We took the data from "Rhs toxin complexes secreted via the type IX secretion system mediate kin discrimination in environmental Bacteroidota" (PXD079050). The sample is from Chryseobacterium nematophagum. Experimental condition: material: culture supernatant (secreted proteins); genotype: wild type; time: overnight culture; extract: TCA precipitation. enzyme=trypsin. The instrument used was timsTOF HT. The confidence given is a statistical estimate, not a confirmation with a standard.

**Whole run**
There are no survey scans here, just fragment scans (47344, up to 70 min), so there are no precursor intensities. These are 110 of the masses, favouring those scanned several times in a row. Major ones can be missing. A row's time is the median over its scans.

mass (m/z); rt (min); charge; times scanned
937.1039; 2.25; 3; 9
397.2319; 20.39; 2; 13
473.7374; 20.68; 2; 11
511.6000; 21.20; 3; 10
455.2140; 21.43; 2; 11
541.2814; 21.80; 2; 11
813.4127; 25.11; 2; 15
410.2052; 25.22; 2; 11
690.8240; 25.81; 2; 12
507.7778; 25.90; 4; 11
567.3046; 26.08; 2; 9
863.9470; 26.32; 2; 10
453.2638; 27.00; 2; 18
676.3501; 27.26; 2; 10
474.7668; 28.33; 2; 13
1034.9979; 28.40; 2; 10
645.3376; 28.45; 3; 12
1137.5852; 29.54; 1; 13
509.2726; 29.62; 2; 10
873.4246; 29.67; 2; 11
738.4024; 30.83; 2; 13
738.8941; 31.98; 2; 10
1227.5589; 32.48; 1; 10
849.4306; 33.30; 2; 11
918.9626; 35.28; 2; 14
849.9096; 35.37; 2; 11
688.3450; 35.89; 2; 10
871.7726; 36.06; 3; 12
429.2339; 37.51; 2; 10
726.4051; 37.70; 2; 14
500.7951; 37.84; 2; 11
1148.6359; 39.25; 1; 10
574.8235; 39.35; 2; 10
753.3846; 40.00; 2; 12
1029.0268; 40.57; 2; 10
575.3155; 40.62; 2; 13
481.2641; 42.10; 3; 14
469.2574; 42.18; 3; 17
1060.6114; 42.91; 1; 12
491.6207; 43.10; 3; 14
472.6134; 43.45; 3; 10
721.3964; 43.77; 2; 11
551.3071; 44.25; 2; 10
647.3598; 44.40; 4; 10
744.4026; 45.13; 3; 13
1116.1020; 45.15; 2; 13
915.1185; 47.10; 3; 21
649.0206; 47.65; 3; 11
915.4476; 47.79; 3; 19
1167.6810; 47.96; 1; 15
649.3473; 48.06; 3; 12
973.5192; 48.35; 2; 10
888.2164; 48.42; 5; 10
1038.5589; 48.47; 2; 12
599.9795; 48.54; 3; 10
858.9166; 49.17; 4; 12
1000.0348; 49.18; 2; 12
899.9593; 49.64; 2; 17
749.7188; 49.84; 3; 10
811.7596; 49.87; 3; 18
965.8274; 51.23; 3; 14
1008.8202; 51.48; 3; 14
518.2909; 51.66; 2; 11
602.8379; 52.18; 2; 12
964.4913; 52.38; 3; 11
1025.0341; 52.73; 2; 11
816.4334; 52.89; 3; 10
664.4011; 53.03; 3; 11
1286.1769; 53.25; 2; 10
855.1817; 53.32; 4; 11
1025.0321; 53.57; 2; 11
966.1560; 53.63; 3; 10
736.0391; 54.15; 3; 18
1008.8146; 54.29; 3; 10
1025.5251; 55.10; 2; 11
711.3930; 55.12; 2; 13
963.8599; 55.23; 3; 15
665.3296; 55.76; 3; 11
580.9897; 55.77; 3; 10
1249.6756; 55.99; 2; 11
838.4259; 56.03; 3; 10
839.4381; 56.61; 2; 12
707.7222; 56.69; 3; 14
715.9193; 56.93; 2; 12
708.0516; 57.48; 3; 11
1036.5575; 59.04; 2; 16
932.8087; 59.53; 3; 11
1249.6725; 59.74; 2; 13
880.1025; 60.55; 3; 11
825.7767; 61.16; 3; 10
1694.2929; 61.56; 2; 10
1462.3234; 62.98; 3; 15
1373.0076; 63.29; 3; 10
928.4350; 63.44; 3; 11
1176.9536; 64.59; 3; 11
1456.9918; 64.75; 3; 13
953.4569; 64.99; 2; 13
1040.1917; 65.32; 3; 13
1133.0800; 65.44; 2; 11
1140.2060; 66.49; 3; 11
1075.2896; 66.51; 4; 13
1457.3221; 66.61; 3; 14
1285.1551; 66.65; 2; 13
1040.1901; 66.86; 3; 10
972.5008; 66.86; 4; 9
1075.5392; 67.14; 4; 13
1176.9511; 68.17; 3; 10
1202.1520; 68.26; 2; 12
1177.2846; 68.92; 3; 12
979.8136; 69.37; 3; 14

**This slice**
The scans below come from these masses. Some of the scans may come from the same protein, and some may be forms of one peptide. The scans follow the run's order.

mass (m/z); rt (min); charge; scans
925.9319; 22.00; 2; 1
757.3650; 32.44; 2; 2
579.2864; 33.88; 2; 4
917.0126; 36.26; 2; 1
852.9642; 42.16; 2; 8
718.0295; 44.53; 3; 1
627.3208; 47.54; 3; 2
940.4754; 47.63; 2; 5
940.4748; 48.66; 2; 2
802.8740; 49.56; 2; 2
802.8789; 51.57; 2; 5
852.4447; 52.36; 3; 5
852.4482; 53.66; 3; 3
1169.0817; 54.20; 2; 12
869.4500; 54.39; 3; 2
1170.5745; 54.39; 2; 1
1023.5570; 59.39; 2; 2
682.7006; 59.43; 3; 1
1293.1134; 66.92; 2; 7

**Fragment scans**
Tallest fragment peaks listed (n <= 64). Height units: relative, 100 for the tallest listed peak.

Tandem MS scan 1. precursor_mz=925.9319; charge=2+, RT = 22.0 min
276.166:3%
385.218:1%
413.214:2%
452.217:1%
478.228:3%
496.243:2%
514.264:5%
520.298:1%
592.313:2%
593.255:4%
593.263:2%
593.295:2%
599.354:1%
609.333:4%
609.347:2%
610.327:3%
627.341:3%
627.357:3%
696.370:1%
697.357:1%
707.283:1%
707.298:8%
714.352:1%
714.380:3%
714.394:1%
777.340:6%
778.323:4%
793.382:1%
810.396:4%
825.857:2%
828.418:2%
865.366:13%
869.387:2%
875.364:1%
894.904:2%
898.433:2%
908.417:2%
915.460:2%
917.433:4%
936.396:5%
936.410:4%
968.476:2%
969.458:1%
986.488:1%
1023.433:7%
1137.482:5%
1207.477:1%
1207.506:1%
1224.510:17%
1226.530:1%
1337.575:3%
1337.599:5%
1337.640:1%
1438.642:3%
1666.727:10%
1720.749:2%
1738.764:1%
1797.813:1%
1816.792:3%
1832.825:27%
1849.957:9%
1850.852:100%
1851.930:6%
Proposed peptide: LANNTLSNSASANDSDTR
How sure: very strong, 99%
Interpreted peaks:
- y2, 276.17
- a4, 385.22
- b4, 413.21
- y4, 478.23
- b5-18, 496.24
- b5, 514.26
- y5, 593.26
- a6, 599.35
- b6-18, 609.33
- b6-17, 610.33
- b6, 627.34
- b7-18, 696.37
- b7-17, 697.36
- y6, 707.30
- b7, 714.38
- y7, 778.32
- b8-18, 810.40
- b8, 828.42
- y8, 865.37
- y17^2+, 869.39
- b9-17, 898.43
- b9, 915.46
- y9, 936.40
- b10-18, 968.48
- b10-17, 969.46
- b10, 986.49
- y10, 1023.43
- y11, 1137.48
- y12-17, 1207.48
- y12, 1224.51
- y13, 1337.60
- y14, 1438.64
- y16, 1666.73
- y17-17, 1720.75
- precursor, 1850.85

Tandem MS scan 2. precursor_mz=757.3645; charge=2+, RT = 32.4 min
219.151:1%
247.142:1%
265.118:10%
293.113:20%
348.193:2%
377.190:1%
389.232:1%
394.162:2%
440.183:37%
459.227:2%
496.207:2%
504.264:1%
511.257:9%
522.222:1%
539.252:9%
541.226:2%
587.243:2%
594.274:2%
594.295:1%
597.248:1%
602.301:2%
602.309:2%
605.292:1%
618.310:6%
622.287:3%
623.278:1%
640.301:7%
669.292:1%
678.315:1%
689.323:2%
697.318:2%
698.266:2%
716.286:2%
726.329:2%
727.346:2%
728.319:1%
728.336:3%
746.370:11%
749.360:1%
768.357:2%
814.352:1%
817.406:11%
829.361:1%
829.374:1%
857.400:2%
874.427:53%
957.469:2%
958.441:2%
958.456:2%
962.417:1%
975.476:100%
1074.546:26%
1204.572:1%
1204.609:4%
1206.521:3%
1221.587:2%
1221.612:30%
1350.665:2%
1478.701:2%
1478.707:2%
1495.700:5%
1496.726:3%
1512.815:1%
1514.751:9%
Proposed peptide: YEFVTGAQNDEIK
How sure: very strong, 99%
Interpreted peaks:
- a2, 265.12
- b2, 293.11
- int. FVT, 348.19
- b3, 440.18
- y4, 504.26
- a4, 511.26
- b4, 539.25
- y11-18^2+, 602.30
- y5, 618.31
- b5-18, 622.29
- b5, 640.30
- b6, 697.32
- y6, 746.37
- b7, 768.36
- y7, 817.41
- y8-17, 857.40
- y8, 874.43
- y9-18, 957.47
- y9-17, 958.44
- y9, 975.48
- y10, 1074.55
- y11, 1221.61
- y12, 1350.67

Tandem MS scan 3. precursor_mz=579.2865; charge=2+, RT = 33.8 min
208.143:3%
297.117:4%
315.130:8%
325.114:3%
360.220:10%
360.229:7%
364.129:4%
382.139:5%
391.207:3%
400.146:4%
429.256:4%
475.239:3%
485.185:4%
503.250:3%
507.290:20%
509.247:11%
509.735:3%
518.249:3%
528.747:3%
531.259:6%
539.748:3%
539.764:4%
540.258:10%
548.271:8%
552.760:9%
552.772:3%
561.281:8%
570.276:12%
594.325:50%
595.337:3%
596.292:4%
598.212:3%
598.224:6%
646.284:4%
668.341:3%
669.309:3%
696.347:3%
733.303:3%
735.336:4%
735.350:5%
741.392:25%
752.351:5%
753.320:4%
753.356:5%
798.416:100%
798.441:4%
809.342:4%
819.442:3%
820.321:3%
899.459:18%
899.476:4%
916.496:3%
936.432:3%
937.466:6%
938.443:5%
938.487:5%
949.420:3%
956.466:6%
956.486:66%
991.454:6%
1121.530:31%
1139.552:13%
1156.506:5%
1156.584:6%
Proposed peptide: SNGTGFSFGVGK
How sure: very strong, 99%
Interpreted peaks:
- y4, 360.22
- b5-17, 400.15
- y5, 507.29
- precursor-18^2+, 570.28
- y6, 594.33
- y7, 741.39
- y8, 798.42
- y9, 899.46
- b10-18, 936.43
- y10-18, 938.49
- y10, 956.49

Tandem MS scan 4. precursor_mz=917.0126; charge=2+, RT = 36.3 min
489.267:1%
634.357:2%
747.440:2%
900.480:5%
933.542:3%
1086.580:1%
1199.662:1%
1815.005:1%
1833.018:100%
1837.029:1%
Proposed peptide: KGVSYVLSVPVTNPSGTK
How sure: weak, 60%
Interpreted peaks:
- y5, 489.27
- b6, 634.36
- b7, 747.44
- y9, 900.48
- b9, 933.54
- y11, 1086.58
- y12, 1199.66
- precursor, 1833.02

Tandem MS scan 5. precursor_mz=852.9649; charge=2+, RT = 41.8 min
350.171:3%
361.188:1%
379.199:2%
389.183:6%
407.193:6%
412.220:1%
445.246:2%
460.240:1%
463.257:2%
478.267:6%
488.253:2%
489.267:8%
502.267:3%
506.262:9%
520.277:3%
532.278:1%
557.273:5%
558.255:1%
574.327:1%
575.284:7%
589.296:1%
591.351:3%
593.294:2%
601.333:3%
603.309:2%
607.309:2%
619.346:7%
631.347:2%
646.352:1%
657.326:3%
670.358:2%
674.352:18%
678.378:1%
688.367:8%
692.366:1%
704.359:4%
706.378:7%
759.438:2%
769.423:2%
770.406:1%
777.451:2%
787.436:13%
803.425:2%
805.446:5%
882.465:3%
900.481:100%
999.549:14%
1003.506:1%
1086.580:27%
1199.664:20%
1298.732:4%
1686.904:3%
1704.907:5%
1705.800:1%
Proposed peptide: GVSYVLSVPVTNPSGTK
How sure: very strong, 99%
Interpreted peaks:
- int. VSY, 350.17
- a4, 379.20
- b4-18, 389.18
- b4, 407.19
- int. PVTN, 412.22
- int. SYVL, 463.26
- a5, 478.27
- b5-18, 488.25
- y5, 489.27
- b5, 506.26
- a6, 591.35
- b6-18, 601.33
- y6, 603.31
- b6, 619.35
- a7, 678.38
- b7-18, 688.37
- y7, 704.36
- b7, 706.38
- a8, 777.45
- b8-18, 787.44
- y8, 803.43
- b8, 805.45
- y9-18, 882.47
- y9, 900.48
- y10, 999.55
- y11, 1086.58
- y12, 1199.66
- y13, 1298.73

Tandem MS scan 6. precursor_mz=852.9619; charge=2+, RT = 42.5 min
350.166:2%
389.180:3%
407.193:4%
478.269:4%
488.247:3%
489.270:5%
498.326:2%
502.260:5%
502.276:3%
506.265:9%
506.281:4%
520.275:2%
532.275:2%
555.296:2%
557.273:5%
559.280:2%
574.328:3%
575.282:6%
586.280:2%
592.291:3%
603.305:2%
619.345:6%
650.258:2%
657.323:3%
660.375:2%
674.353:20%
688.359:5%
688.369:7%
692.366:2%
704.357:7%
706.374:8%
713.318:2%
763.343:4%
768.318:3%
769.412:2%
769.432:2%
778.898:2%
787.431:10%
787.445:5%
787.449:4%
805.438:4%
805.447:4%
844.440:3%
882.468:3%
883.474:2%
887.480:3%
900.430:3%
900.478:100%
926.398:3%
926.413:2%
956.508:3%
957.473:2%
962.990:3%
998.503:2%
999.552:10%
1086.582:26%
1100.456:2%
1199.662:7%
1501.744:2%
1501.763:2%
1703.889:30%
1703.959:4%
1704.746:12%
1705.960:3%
The same precursor as scan 5. Shared peaks include that scan's b8, y5, y6, y7, y9, y10, y11 and y12.
Proposed peptide: GVSYVLSVPVTNPSGTK
How sure: very strong, 99%
Interpreted peaks:
- b4-18, 389.18
- b4, 407.19
- a5, 478.27
- b5-18, 488.25
- y5, 489.27
- b5, 506.27
- y6-17, 586.28
- y6, 603.31
- b6, 619.35
- b7-18, 688.37
- y7, 704.36
- b7, 706.37
- b8-18, 787.43
- b8, 805.45
- precursor-17^2+, 844.44
- y9-18, 882.47
- y9-18 13C, 883.47
- y9, 900.48
- y10, 999.55
- y11, 1086.58
- y12, 1199.66

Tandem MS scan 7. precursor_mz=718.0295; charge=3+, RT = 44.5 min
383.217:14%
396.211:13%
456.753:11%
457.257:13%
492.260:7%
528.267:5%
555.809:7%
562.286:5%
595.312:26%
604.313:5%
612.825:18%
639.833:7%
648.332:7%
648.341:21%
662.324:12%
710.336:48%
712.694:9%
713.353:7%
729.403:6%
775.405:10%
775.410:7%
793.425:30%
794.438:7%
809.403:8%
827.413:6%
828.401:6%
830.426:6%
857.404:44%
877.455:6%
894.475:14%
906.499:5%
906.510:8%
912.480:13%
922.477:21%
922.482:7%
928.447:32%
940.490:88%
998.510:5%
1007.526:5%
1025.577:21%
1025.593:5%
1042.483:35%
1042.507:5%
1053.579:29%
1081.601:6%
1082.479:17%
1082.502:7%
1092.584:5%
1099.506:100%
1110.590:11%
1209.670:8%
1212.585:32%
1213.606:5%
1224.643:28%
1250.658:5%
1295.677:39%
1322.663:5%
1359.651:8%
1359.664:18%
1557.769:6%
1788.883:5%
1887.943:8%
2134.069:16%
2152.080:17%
Proposed peptide: HKPESTLFLGNAFDTEFAK
How sure: very strong, 99%
Interpreted peaks:
- b4, 492.26
- int. PESTL, 528.27
- b10^2+, 555.81
- y5, 595.31
- b11-17^2+, 604.31
- b11^2+, 612.83
- b12-17^2+, 639.83
- b12^2+, 648.34
- b6-18, 662.32
- y6, 710.34
- b13-17^2+, 713.35
- b7-18, 775.41
- b7, 793.43
- y7, 857.40
- b8-18, 922.48
- y8, 928.45
- b8, 940.49
- a9, 1025.58
- y9, 1042.48
- b9, 1053.58
- y10-17, 1082.48
- b10-18, 1092.58
- y10, 1099.51
- b10, 1110.59
- y11, 1212.59
- b11, 1224.64
- b12, 1295.68
- y12, 1359.66
- b14, 1557.77
- precursor, 2152.08

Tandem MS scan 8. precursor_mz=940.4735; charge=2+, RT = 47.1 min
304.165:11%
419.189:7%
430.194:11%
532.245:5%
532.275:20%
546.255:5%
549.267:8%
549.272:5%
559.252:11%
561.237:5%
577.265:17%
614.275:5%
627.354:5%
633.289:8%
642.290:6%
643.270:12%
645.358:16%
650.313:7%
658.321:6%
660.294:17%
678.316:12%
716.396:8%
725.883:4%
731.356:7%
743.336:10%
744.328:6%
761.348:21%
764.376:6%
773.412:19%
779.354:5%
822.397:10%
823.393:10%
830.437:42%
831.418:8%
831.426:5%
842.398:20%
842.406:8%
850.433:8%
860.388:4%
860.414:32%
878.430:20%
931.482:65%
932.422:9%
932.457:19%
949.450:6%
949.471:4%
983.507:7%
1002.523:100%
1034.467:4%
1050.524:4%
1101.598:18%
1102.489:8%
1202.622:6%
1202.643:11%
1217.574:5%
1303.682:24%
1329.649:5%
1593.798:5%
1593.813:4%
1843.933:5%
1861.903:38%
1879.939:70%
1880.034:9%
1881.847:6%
Proposed peptide: SLNDFTTVATGGAILDER
How sure: weak, 40%
Lower-ranked matches: SLNDFTTVATGGALIDER, weak, 40%; SLNDFTTVATGGALLDER, very weak, 15%
The sequence fits with Ile and with Leu.
Interpreted peaks under the best match:
- y2, 304.17
- y3, 419.19
- b4, 430.19
- y4, 532.28
- a5, 549.27
- b5-18, 559.25
- b5, 577.27
- y5-18, 627.35
- y5, 645.36
- a6, 650.31
- b6-18, 660.29
- b6, 678.32
- y6, 716.40
- y14^2+, 725.88
- b7-18, 761.35
- y7, 773.41
- b7, 779.35
- y8, 830.44
- y16-18^2+, 831.42
- a8, 850.43
- b8-18, 860.41
- b8, 878.43
- y9, 931.48
- b9-17, 932.42
- b9, 949.47
- y10, 1002.52
- b10, 1050.52
- y11, 1101.60
- y12, 1202.64
- b13-18, 1217.57
- y13, 1303.68
- precursor, 1879.94

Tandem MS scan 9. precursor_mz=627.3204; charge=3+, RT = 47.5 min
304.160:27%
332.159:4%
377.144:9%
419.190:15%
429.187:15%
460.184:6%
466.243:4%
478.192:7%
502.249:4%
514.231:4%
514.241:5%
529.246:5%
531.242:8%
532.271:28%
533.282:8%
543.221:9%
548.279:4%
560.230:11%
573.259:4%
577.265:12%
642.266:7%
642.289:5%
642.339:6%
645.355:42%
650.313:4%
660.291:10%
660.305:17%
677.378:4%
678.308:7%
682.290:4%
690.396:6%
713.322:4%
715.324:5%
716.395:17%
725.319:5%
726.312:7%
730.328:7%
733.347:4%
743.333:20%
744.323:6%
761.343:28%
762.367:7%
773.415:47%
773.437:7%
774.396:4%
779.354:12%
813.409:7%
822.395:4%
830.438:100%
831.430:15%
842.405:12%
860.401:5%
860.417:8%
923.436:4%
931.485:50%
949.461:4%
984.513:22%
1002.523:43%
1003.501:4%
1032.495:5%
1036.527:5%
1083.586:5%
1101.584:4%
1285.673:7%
Proposed peptide: SLNDFTTVATGGAILDER
How sure: weak, 40%
Lower-ranked matches: SLNDFTTVATGGALIDER, weak, 40%; SLNDFTTVATGGALLDER, very weak, 15%
The sequence fits with Ile and with Leu.
Interpreted peaks under the best match:
- y2, 304.16
- int. NDF, 377.14
- y3, 419.19
- y9^2+, 466.24
- int. NDFT, 478.19
- y4, 532.27
- b5-17, 560.23
- b5, 577.27
- y5, 645.36
- a6, 650.31
- b6-18, 660.31
- b6, 678.31
- y6, 716.40
- b7-18, 761.34
- y7, 773.42
- y15-18^2+, 774.40
- b7, 779.35
- y8-17, 813.41
- y8, 830.44
- b8-18, 860.42
- y9, 931.49
- b9, 949.46
- y10-18, 984.51
- y10, 1002.52
- b10-18, 1032.50
- y11-18, 1083.59
- y11, 1101.58
- y13-18, 1285.67

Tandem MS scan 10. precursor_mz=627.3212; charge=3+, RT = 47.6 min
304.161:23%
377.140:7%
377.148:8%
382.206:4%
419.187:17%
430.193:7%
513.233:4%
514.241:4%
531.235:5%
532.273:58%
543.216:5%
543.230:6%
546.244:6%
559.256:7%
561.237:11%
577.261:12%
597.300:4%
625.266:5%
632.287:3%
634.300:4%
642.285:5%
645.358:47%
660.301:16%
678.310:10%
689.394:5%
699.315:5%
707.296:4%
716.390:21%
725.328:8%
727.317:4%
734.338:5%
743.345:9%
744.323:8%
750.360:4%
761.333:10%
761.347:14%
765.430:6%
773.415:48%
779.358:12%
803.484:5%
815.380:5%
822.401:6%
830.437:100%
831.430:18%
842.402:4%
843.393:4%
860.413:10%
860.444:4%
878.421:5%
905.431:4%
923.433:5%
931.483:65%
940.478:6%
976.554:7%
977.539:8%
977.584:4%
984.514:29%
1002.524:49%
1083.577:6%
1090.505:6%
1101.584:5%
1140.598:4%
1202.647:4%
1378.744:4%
Proposed peptide: SLNDFTTVATGGAILDER
How sure: weak, 40%
Lower-ranked matches: SLNDFTTVATGGALIDER, weak, 40%; SLNDFTTVATGGALLDER, very weak, 15%
The sequence fits with Ile and with Leu.
Interpreted peaks under the best match:
- y2, 304.16
- int. NDF, 377.15
- y3, 419.19
- b4, 430.19
- y4, 532.27
- b5-18, 559.26
- b5, 577.26
- y5, 645.36
- b6-18, 660.30
- b6, 678.31
- y6, 716.39
- b7-18, 761.35
- y7, 773.42
- b7, 779.36
- y8, 830.44
- b8-18, 860.41
- b8, 878.42
- y9, 931.48
- precursor^2+, 940.48
- y10-18, 984.51
- y10, 1002.52
- y11-18, 1083.58
- b11-17, 1090.51
- y11, 1101.58
- y12, 1202.65

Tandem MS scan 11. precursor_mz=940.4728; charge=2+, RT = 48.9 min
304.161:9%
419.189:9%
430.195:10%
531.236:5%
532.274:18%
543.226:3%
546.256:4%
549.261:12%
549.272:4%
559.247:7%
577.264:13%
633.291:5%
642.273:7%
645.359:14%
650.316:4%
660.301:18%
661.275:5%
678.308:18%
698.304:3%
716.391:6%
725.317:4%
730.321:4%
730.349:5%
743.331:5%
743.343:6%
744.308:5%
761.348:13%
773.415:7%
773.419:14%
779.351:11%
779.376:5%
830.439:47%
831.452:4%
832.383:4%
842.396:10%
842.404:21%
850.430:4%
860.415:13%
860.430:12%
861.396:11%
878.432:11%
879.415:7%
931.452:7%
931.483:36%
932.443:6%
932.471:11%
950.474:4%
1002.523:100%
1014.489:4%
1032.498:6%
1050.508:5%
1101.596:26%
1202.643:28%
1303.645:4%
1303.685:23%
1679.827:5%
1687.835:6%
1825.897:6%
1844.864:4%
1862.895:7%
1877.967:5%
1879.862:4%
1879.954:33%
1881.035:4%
Proposed peptide: SLNDFTTVATGGAILDER
How sure: weak, 40%
Lower-ranked matches: SLNDFTTVATGGALIDER, weak, 40%; SLNDFTTVATGGALLDER, very weak, 15%
The sequence fits with Ile and with Leu.
Interpreted peaks under the best match:
- y2, 304.16
- y3, 419.19
- b4, 430.20
- y4, 532.27
- b5-18, 559.25
- b5, 577.26
- y5, 645.36
- a6, 650.32
- b6-18, 660.30
- b6-17, 661.28
- b6, 678.31
- y6, 716.39
- b7-18, 761.35
- y7, 773.42
- b7, 779.35
- y8, 830.44
- a8, 850.43
- b8-18, 860.42
- b8-17, 861.40
- b8, 878.43
- b9-18, 931.45
- y9, 931.48
- b9-17, 932.44
- y10, 1002.52
- b10-18, 1032.50
- b10, 1050.51
- y11, 1101.60
- y12, 1202.64
- y13, 1303.69
- y16, 1679.83
- b17-18, 1687.84
- precursor, 1879.95

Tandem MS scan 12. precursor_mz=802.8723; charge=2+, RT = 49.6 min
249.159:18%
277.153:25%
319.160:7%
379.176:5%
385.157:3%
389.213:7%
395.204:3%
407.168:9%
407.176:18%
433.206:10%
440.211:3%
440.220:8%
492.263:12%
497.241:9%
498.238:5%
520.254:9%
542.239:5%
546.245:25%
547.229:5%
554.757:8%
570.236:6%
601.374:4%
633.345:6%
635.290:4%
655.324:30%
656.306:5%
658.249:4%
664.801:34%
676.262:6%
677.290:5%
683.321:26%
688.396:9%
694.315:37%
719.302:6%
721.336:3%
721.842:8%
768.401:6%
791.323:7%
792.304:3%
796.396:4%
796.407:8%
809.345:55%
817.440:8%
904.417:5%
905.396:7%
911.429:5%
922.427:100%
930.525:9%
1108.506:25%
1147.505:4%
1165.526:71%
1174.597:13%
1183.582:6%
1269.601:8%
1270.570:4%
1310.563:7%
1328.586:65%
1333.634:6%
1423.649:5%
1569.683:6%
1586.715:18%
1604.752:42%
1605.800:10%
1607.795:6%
Proposed peptide: YLYGWIDFNNDGK
How sure: very strong, 99%
Interpreted peaks:
- a2, 249.16
- b2, 277.15
- y3, 319.16
- y4, 433.21
- b3, 440.22
- b4, 497.24
- int. LYGW, 520.25
- y9-17^2+, 546.25
- y9^2+, 554.76
- a5, 655.32
- y11^2+, 664.80
- y6-17, 677.29
- b5, 683.32
- y6, 694.32
- y12^2+, 721.34
- y7-18, 791.32
- y7-17, 792.30
- b6, 796.41
- y7, 809.35
- y8-18, 904.42
- y8-17, 905.40
- b7, 911.43
- y8, 922.43
- y9, 1108.51
- y10-18, 1147.51
- y10, 1165.53
- y11-18, 1310.56
- y11, 1328.59
- y12-18, 1423.65
Apparently also in the isolation window: SALC[Carbamidomethyl]DELESLVNQK [z=2] - y3 389.21, b6 676.26, y6 688.40, y7 817.44, y8 930.53, y10 1174.60

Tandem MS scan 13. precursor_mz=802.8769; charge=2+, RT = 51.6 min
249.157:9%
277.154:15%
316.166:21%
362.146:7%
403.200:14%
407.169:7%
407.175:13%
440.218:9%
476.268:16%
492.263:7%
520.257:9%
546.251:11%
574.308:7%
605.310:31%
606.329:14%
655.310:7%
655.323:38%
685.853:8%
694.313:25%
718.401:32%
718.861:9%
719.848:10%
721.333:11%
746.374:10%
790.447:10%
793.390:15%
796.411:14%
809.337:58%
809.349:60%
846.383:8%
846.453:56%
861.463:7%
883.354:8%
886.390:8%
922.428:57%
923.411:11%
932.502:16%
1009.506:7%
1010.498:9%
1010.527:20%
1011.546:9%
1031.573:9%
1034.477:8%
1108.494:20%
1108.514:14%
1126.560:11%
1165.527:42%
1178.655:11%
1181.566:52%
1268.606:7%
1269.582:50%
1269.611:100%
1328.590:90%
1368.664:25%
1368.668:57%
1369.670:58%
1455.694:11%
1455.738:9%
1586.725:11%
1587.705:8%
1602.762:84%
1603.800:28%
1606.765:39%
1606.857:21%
The same precursor as scan 12, but 2 min later. The peaks in common include scan 12's b6, y6, y7, y8, y9, y10, y11 and y12^2+.
Proposed peptide: YLYGWIDFNNDGK
How sure: very strong, 99%
Interpreted peaks:
- a2, 249.16
- b2, 277.15
- int. YGW, 407.17
- b3, 440.22
- int. LYGW, 520.26
- y9-17^2+, 546.25
- y6, 694.31
- y12^2+, 721.33
- b6, 796.41
- y7, 809.34
- y8, 922.43
- y9, 1108.51
- y10, 1165.53
- y11, 1328.59

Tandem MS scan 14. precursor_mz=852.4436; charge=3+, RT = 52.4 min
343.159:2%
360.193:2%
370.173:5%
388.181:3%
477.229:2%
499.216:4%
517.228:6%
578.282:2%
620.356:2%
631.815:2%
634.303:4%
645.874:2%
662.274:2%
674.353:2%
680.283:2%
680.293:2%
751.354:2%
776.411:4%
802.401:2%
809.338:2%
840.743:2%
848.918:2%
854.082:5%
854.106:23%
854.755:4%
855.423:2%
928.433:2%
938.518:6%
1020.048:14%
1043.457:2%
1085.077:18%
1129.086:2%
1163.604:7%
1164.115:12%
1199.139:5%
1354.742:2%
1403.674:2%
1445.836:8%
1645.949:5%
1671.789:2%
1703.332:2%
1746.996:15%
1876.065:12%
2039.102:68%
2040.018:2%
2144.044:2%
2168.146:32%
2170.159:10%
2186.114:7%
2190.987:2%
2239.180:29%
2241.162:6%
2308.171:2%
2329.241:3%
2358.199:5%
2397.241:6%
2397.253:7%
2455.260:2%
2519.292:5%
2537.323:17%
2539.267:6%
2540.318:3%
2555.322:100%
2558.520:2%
Proposed peptide: TGASAEYETTVRPFNTNIMLVLK
How sure: strong, 90%
Interpreted peaks:
- b5-18, 370.17
- b5, 388.18
- b6-18, 499.22
- b6, 517.23
- b7-18, 662.27
- b7, 680.29
- b8, 809.34
- y16^2+, 938.52
- y17^2+, 1020.05
- y20^2+, 1163.60
- y20^2+ 13C, 1164.12
- y21^2+, 1199.14
- y12, 1445.84
- y14, 1645.95
- y15, 1747.00
- y16, 1876.07
- y17, 2039.10
- y18, 2168.15
- y19, 2239.18
- y20-18, 2308.17
- y21, 2397.25
- precursor, 2555.32

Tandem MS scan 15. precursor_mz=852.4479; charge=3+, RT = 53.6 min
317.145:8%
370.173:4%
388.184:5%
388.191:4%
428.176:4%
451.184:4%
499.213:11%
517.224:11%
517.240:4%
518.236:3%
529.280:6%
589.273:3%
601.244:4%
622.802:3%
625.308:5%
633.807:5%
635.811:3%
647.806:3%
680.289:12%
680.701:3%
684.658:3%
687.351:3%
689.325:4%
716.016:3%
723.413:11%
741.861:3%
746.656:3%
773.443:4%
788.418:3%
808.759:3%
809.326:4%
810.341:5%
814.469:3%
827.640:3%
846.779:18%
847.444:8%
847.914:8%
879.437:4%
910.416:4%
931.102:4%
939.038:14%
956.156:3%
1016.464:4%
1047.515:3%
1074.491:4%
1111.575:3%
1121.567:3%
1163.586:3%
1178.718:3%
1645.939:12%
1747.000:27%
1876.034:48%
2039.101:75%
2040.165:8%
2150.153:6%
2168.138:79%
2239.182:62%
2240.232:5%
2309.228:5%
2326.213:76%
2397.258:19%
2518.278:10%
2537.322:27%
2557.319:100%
Same precursor as scan 14. The peaks in common include that scan's b8, y14, y15, y16, y17, y18, y19 and y21.
Proposed peptide: TGASAEYETTVRPFNTNIMLVLK
How sure: strong, 90%
Interpreted peaks:
- b4, 317.15
- b5-18, 370.17
- b5, 388.18
- int. SAEY, 451.18
- b6-18, 499.21
- b6, 517.22
- b12^2+, 633.81
- b7, 680.29
- int. PFNTNI, 687.35
- y12^2+, 723.41
- b8, 809.33
- y14-18^2+, 814.47
- precursor-17^3+, 846.78
- y19-17^2+, 1111.58
- y14, 1645.94
- y15, 1747.00
- y16, 1876.03
- y17, 2039.10
- y18-18, 2150.15
- y18, 2168.14
- y19, 2239.18
- y20-17, 2309.23
- y20, 2326.21
- y21, 2397.26

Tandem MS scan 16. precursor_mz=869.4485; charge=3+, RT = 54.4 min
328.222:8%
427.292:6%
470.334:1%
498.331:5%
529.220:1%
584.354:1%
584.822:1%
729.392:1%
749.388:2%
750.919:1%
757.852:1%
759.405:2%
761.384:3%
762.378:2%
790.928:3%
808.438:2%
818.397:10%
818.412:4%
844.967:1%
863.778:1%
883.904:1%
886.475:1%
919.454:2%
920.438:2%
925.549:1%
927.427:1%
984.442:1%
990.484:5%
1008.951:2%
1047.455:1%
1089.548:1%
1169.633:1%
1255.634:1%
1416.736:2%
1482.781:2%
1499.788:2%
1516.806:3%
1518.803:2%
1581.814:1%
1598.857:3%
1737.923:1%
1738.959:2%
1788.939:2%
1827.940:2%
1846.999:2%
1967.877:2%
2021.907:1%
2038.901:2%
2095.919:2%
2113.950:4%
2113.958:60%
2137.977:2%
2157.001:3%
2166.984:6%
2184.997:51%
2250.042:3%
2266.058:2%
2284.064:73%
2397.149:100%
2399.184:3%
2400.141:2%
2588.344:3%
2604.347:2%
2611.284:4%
Proposed peptide: LRLSNLDLQDFTTVATGGATLDER
How sure: strong, 90%
Interpreted peaks:
- b5, 584.35
- b10^2+, 584.82
- b13^2+, 759.41
- y7, 761.38
- y8, 818.40
- precursor-17^3+, 863.78
- b16-17^2+, 886.48
- y9, 919.45
- b8, 925.55
- y10, 990.48
- y11, 1089.55
- b12, 1416.74
- b13-18, 1499.79
- b14-18, 1598.86
- b16, 1788.94
- b17-18, 1827.94

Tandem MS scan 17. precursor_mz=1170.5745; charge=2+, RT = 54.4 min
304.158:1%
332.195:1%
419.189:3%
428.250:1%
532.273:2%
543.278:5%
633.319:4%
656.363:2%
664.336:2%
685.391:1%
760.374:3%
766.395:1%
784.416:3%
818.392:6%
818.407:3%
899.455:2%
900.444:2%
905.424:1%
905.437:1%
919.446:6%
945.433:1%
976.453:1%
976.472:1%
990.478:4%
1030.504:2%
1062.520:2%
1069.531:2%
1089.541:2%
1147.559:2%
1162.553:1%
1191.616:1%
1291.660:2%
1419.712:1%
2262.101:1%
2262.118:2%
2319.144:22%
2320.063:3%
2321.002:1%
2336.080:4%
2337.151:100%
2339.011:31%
Proposed peptide: LSDRSLNDFTTVATGGATLDER as its M+1 isotope
How sure: moderate, 75%
Lower-ranked matches: LSDRSLN[Deamidated]DFTTVATGGATLDER, very weak, 15%
The extra dalton could be deamidation or an isotope peak.
Interpreted peaks under the best match:
- y2, 304.16
- y3, 419.19
- y4, 532.27
- y5, 633.32
- y8, 818.41
- y9, 919.45
- y10, 990.48
- b9-18, 1030.50
- y11, 1089.54
- y13, 1291.66

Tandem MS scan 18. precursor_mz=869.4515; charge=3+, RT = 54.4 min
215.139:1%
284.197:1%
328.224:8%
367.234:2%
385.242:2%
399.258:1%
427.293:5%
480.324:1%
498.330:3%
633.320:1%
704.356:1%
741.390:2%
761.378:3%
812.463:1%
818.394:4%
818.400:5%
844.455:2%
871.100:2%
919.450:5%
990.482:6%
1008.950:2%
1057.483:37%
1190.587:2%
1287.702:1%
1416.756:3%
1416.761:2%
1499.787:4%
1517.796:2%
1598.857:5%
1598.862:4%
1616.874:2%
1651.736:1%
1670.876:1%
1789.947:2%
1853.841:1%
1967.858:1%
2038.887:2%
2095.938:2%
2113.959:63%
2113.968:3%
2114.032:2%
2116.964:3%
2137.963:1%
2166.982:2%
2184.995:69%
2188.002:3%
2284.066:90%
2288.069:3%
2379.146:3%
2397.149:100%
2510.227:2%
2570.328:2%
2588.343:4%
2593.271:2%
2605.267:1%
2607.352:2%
The same precursor as scan 16 and at about the same time. Recurring here: that scan's b12, y7, y8, y9 and y10.
Proposed peptide: LRLSNLDLQDFTTVATGGATLDER
How sure: strong, 90%
Interpreted peaks:
- y5, 633.32
- y6, 704.36
- y7, 761.38
- b7, 812.46
- y8, 818.40
- b15^2+, 844.46
- y9, 919.45
- y10, 990.48
- b12, 1416.76
- b13-18, 1499.79
- b13, 1517.80
- b14-18, 1598.86
- b14, 1616.87
- b15-17, 1670.88

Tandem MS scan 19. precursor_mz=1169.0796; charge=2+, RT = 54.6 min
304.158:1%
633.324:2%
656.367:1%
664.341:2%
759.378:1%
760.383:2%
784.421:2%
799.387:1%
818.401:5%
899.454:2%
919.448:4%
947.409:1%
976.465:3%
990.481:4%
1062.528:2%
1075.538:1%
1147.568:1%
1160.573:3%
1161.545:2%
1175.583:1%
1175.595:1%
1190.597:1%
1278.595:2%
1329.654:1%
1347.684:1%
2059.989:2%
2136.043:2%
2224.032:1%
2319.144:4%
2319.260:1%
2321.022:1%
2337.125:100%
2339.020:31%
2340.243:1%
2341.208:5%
Against scan 16, this peptide measures about 269.18 Da lighter. Recurring here: that scan's y8, y9 and y10. Shifted by that mass: that scan's b8 to 656.37 (b6 here), b12 to 1147.57 (b10 here).
Proposed peptide: LSNLDLQDFTTVATGGATLDER
How sure: strong, 90%
Interpreted peaks:
- y2, 304.16
- y5, 633.32
- b6, 656.37
- b7, 784.42
- y8, 818.40
- b8, 899.45
- y9, 919.45
- y10, 990.48
- b10, 1147.57
- precursor-17^2+, 1160.57
- y12, 1190.60
- b12-18, 1329.65
- b12, 1347.68
- y21, 2224.03

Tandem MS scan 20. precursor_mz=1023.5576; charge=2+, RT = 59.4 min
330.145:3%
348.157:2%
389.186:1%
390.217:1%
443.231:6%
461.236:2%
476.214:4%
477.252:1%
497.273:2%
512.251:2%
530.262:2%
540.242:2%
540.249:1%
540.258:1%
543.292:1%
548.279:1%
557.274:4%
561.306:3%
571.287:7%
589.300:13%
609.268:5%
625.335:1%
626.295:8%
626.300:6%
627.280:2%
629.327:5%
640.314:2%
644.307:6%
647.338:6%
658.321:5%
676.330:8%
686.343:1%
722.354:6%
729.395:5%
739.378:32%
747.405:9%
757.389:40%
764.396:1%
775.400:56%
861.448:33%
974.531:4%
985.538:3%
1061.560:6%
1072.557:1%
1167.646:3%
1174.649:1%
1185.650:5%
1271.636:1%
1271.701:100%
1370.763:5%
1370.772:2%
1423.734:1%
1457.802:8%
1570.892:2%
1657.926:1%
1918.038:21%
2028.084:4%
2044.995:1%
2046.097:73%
Proposed peptide: GAPYSLSVPISIPSSLSGWK
How sure: very strong, 99%
Interpreted peaks:
- int. PYS-18, 330.15
- int. PYS, 348.16
- b4, 389.19
- y3, 390.22
- b5, 476.21
- y4, 477.25
- a6, 561.31
- b6-18, 571.29
- b6, 589.30
- int. PYSLSV, 647.34
- b7-18, 658.32
- b7, 676.33
- a8, 747.41
- b8-18, 757.39
- y7, 764.40
- b8, 775.40
- y8, 861.45
- y9, 974.53
- b10, 985.54
- y10, 1061.56
- b12-18, 1167.65
- y11, 1174.65
- b12, 1185.65
- y12, 1271.70
- y13, 1370.77
- y14, 1457.80
- y15, 1570.89
- y16, 1657.93
- y18, 1918.04
- precursor, 2046.10

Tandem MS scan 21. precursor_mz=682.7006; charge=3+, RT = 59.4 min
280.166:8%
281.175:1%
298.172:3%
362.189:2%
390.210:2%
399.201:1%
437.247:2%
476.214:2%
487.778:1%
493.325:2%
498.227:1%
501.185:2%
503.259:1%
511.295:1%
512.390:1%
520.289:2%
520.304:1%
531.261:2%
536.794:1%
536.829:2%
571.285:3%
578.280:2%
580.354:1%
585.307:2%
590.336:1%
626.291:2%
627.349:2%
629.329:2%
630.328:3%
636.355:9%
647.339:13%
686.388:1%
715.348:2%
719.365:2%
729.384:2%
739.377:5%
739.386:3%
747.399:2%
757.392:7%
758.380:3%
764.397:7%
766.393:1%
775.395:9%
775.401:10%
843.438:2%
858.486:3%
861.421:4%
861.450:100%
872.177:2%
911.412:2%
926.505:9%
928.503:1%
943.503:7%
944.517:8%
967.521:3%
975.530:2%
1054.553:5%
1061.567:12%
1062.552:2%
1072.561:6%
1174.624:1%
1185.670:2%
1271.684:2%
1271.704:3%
The same neutral mass as scan 20, at another charge and at about the same time. Shared peaks include scan 20's b5, b8, b12, y3, y7, y8, y10 and y12.
Proposed peptide: GAPYSLSVPISIPSSLSGWK
How sure: strong, 90%
Interpreted peaks:
- y3, 390.21
- b5, 476.21
- y9^2+, 487.78
- b6-18, 571.29
- y5, 590.34
- y12-18^2+, 627.35
- y12^2+, 636.36
- int. PYSLSV, 647.34
- b8-18, 757.39
- y7, 764.40
- b8, 775.40
- y8-18, 843.44
- y8, 861.45
- b10-18, 967.52
- b11-18, 1054.55
- y10, 1061.57
- b11, 1072.56
- b12, 1185.67
- y12, 1271.70

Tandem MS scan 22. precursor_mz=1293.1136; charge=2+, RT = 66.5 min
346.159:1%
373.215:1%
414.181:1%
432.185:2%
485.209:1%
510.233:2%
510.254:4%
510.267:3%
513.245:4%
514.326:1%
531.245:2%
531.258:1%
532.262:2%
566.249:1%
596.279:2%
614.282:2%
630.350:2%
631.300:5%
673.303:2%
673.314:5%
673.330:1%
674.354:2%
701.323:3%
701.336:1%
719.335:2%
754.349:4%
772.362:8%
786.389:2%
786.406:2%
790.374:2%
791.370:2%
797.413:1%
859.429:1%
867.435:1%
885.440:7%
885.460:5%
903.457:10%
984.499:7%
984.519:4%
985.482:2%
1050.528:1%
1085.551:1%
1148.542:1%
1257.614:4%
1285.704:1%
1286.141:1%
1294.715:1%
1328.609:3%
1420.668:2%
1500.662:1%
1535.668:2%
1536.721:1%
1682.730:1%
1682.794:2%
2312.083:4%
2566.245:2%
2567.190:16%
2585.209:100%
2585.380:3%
Proposed peptide: SWASVTSAIFDYGDTPTLYDFTK
How sure: very strong, 99%
Interpreted peaks:
- b4-18, 414.18
- b4, 432.19
- y4, 510.25
- b5-18, 513.25
- b5, 531.26
- b6-18, 614.28
- y5, 673.31
- b7-18, 701.32
- b7, 719.34
- b8-18, 772.36
- y6, 786.41
- b8, 790.37
- b9-18, 885.44
- b9, 903.46
- y8, 984.50
- b10, 1050.53
- y9, 1085.55
- y11, 1257.61
- b12, 1328.61
- y12, 1420.67
- b14, 1500.66
- y13, 1535.67
- y14, 1682.73
- y21, 2312.08
- precursor, 2585.21

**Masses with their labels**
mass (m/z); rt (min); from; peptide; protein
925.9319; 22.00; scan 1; LANNTLSNSASANDSDTR; a variant or close relative of GEVED domain-containing protein (A0A3M7LAN5)
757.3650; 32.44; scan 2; YEFVTGAQNDEIK; GEVED domain-containing protein (A0A3M7LAN5)
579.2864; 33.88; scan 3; SNGTGFSFGVGK; GEVED domain-containing protein (A0A3M7LAN5)
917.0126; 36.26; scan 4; KGVSYVLSVPVTNPSGTK (uncertain); GEVED domain-containing protein (A0A3M7LAN5), if the peptide is right
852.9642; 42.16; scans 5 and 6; GVSYVLSVPVTNPSGTK; GEVED domain-containing protein (A0A3M7LAN5)
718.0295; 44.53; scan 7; HKPESTLFLGNAFDTEFAK; a variant or close relative of GEVED domain-containing protein (A0A3M7LAN5)
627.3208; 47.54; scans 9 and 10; SLNDFTTVATGGAILDER (I or L uncertain); GEVED domain-containing protein (A0A3M7LAN5)
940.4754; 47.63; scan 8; SLNDFTTVATGGAILDER (I or L uncertain); GEVED domain-containing protein (A0A3M7LAN5)
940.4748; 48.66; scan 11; SLNDFTTVATGGAILDER (I or L uncertain); GEVED domain-containing protein (A0A3M7LAN5)
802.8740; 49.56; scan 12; YLYGWIDFNNDGK; GEVED domain-containing protein (A0A3M7LAN5)
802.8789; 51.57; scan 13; YLYGWIDFNNDGK; GEVED domain-containing protein (A0A3M7LAN5)
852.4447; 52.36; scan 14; TGASAEYETTVRPFNTNIMLVLK; GEVED domain-containing protein (A0A3M7LAN5)
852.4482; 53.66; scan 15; TGASAEYETTVRPFNTNIMLVLK; GEVED domain-containing protein (A0A3M7LAN5)
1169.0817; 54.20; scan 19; LSNLDLQDFTTVATGGATLDER; GEVED domain-containing protein (A0A3M7LAN5)
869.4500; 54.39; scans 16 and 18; LRLSNLDLQDFTTVATGGATLDER; GEVED domain-containing protein (A0A3M7LAN5)
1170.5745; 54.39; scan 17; LSDRSLNDFTTVATGGATLDER as its M+1 isotope (uncertain); a variant or close relative of GEVED domain-containing protein (A0A3M7LAN5)
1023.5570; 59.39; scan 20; GAPYSLSVPISIPSSLSGWK; GEVED domain-containing protein (A0A3M7LAN5)
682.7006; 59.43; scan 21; GAPYSLSVPISIPSSLSGWK; GEVED domain-containing protein (A0A3M7LAN5)
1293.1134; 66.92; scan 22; SWASVTSAIFDYGDTPTLYDFTK; GEVED domain-containing protein (A0A3M7LAN5)

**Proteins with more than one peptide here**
- Scans 1, 2, 3, 5, 6, 7, 8, 9, 10, 11, 12, 13, 14, 15, 16, 17, 18, 19, 20, 21 and 22: 13 peptides of GEVED domain-containing protein (D1632_15945, A0A3M7LAN5) or of its close relatives. Scan 4 may belong here too.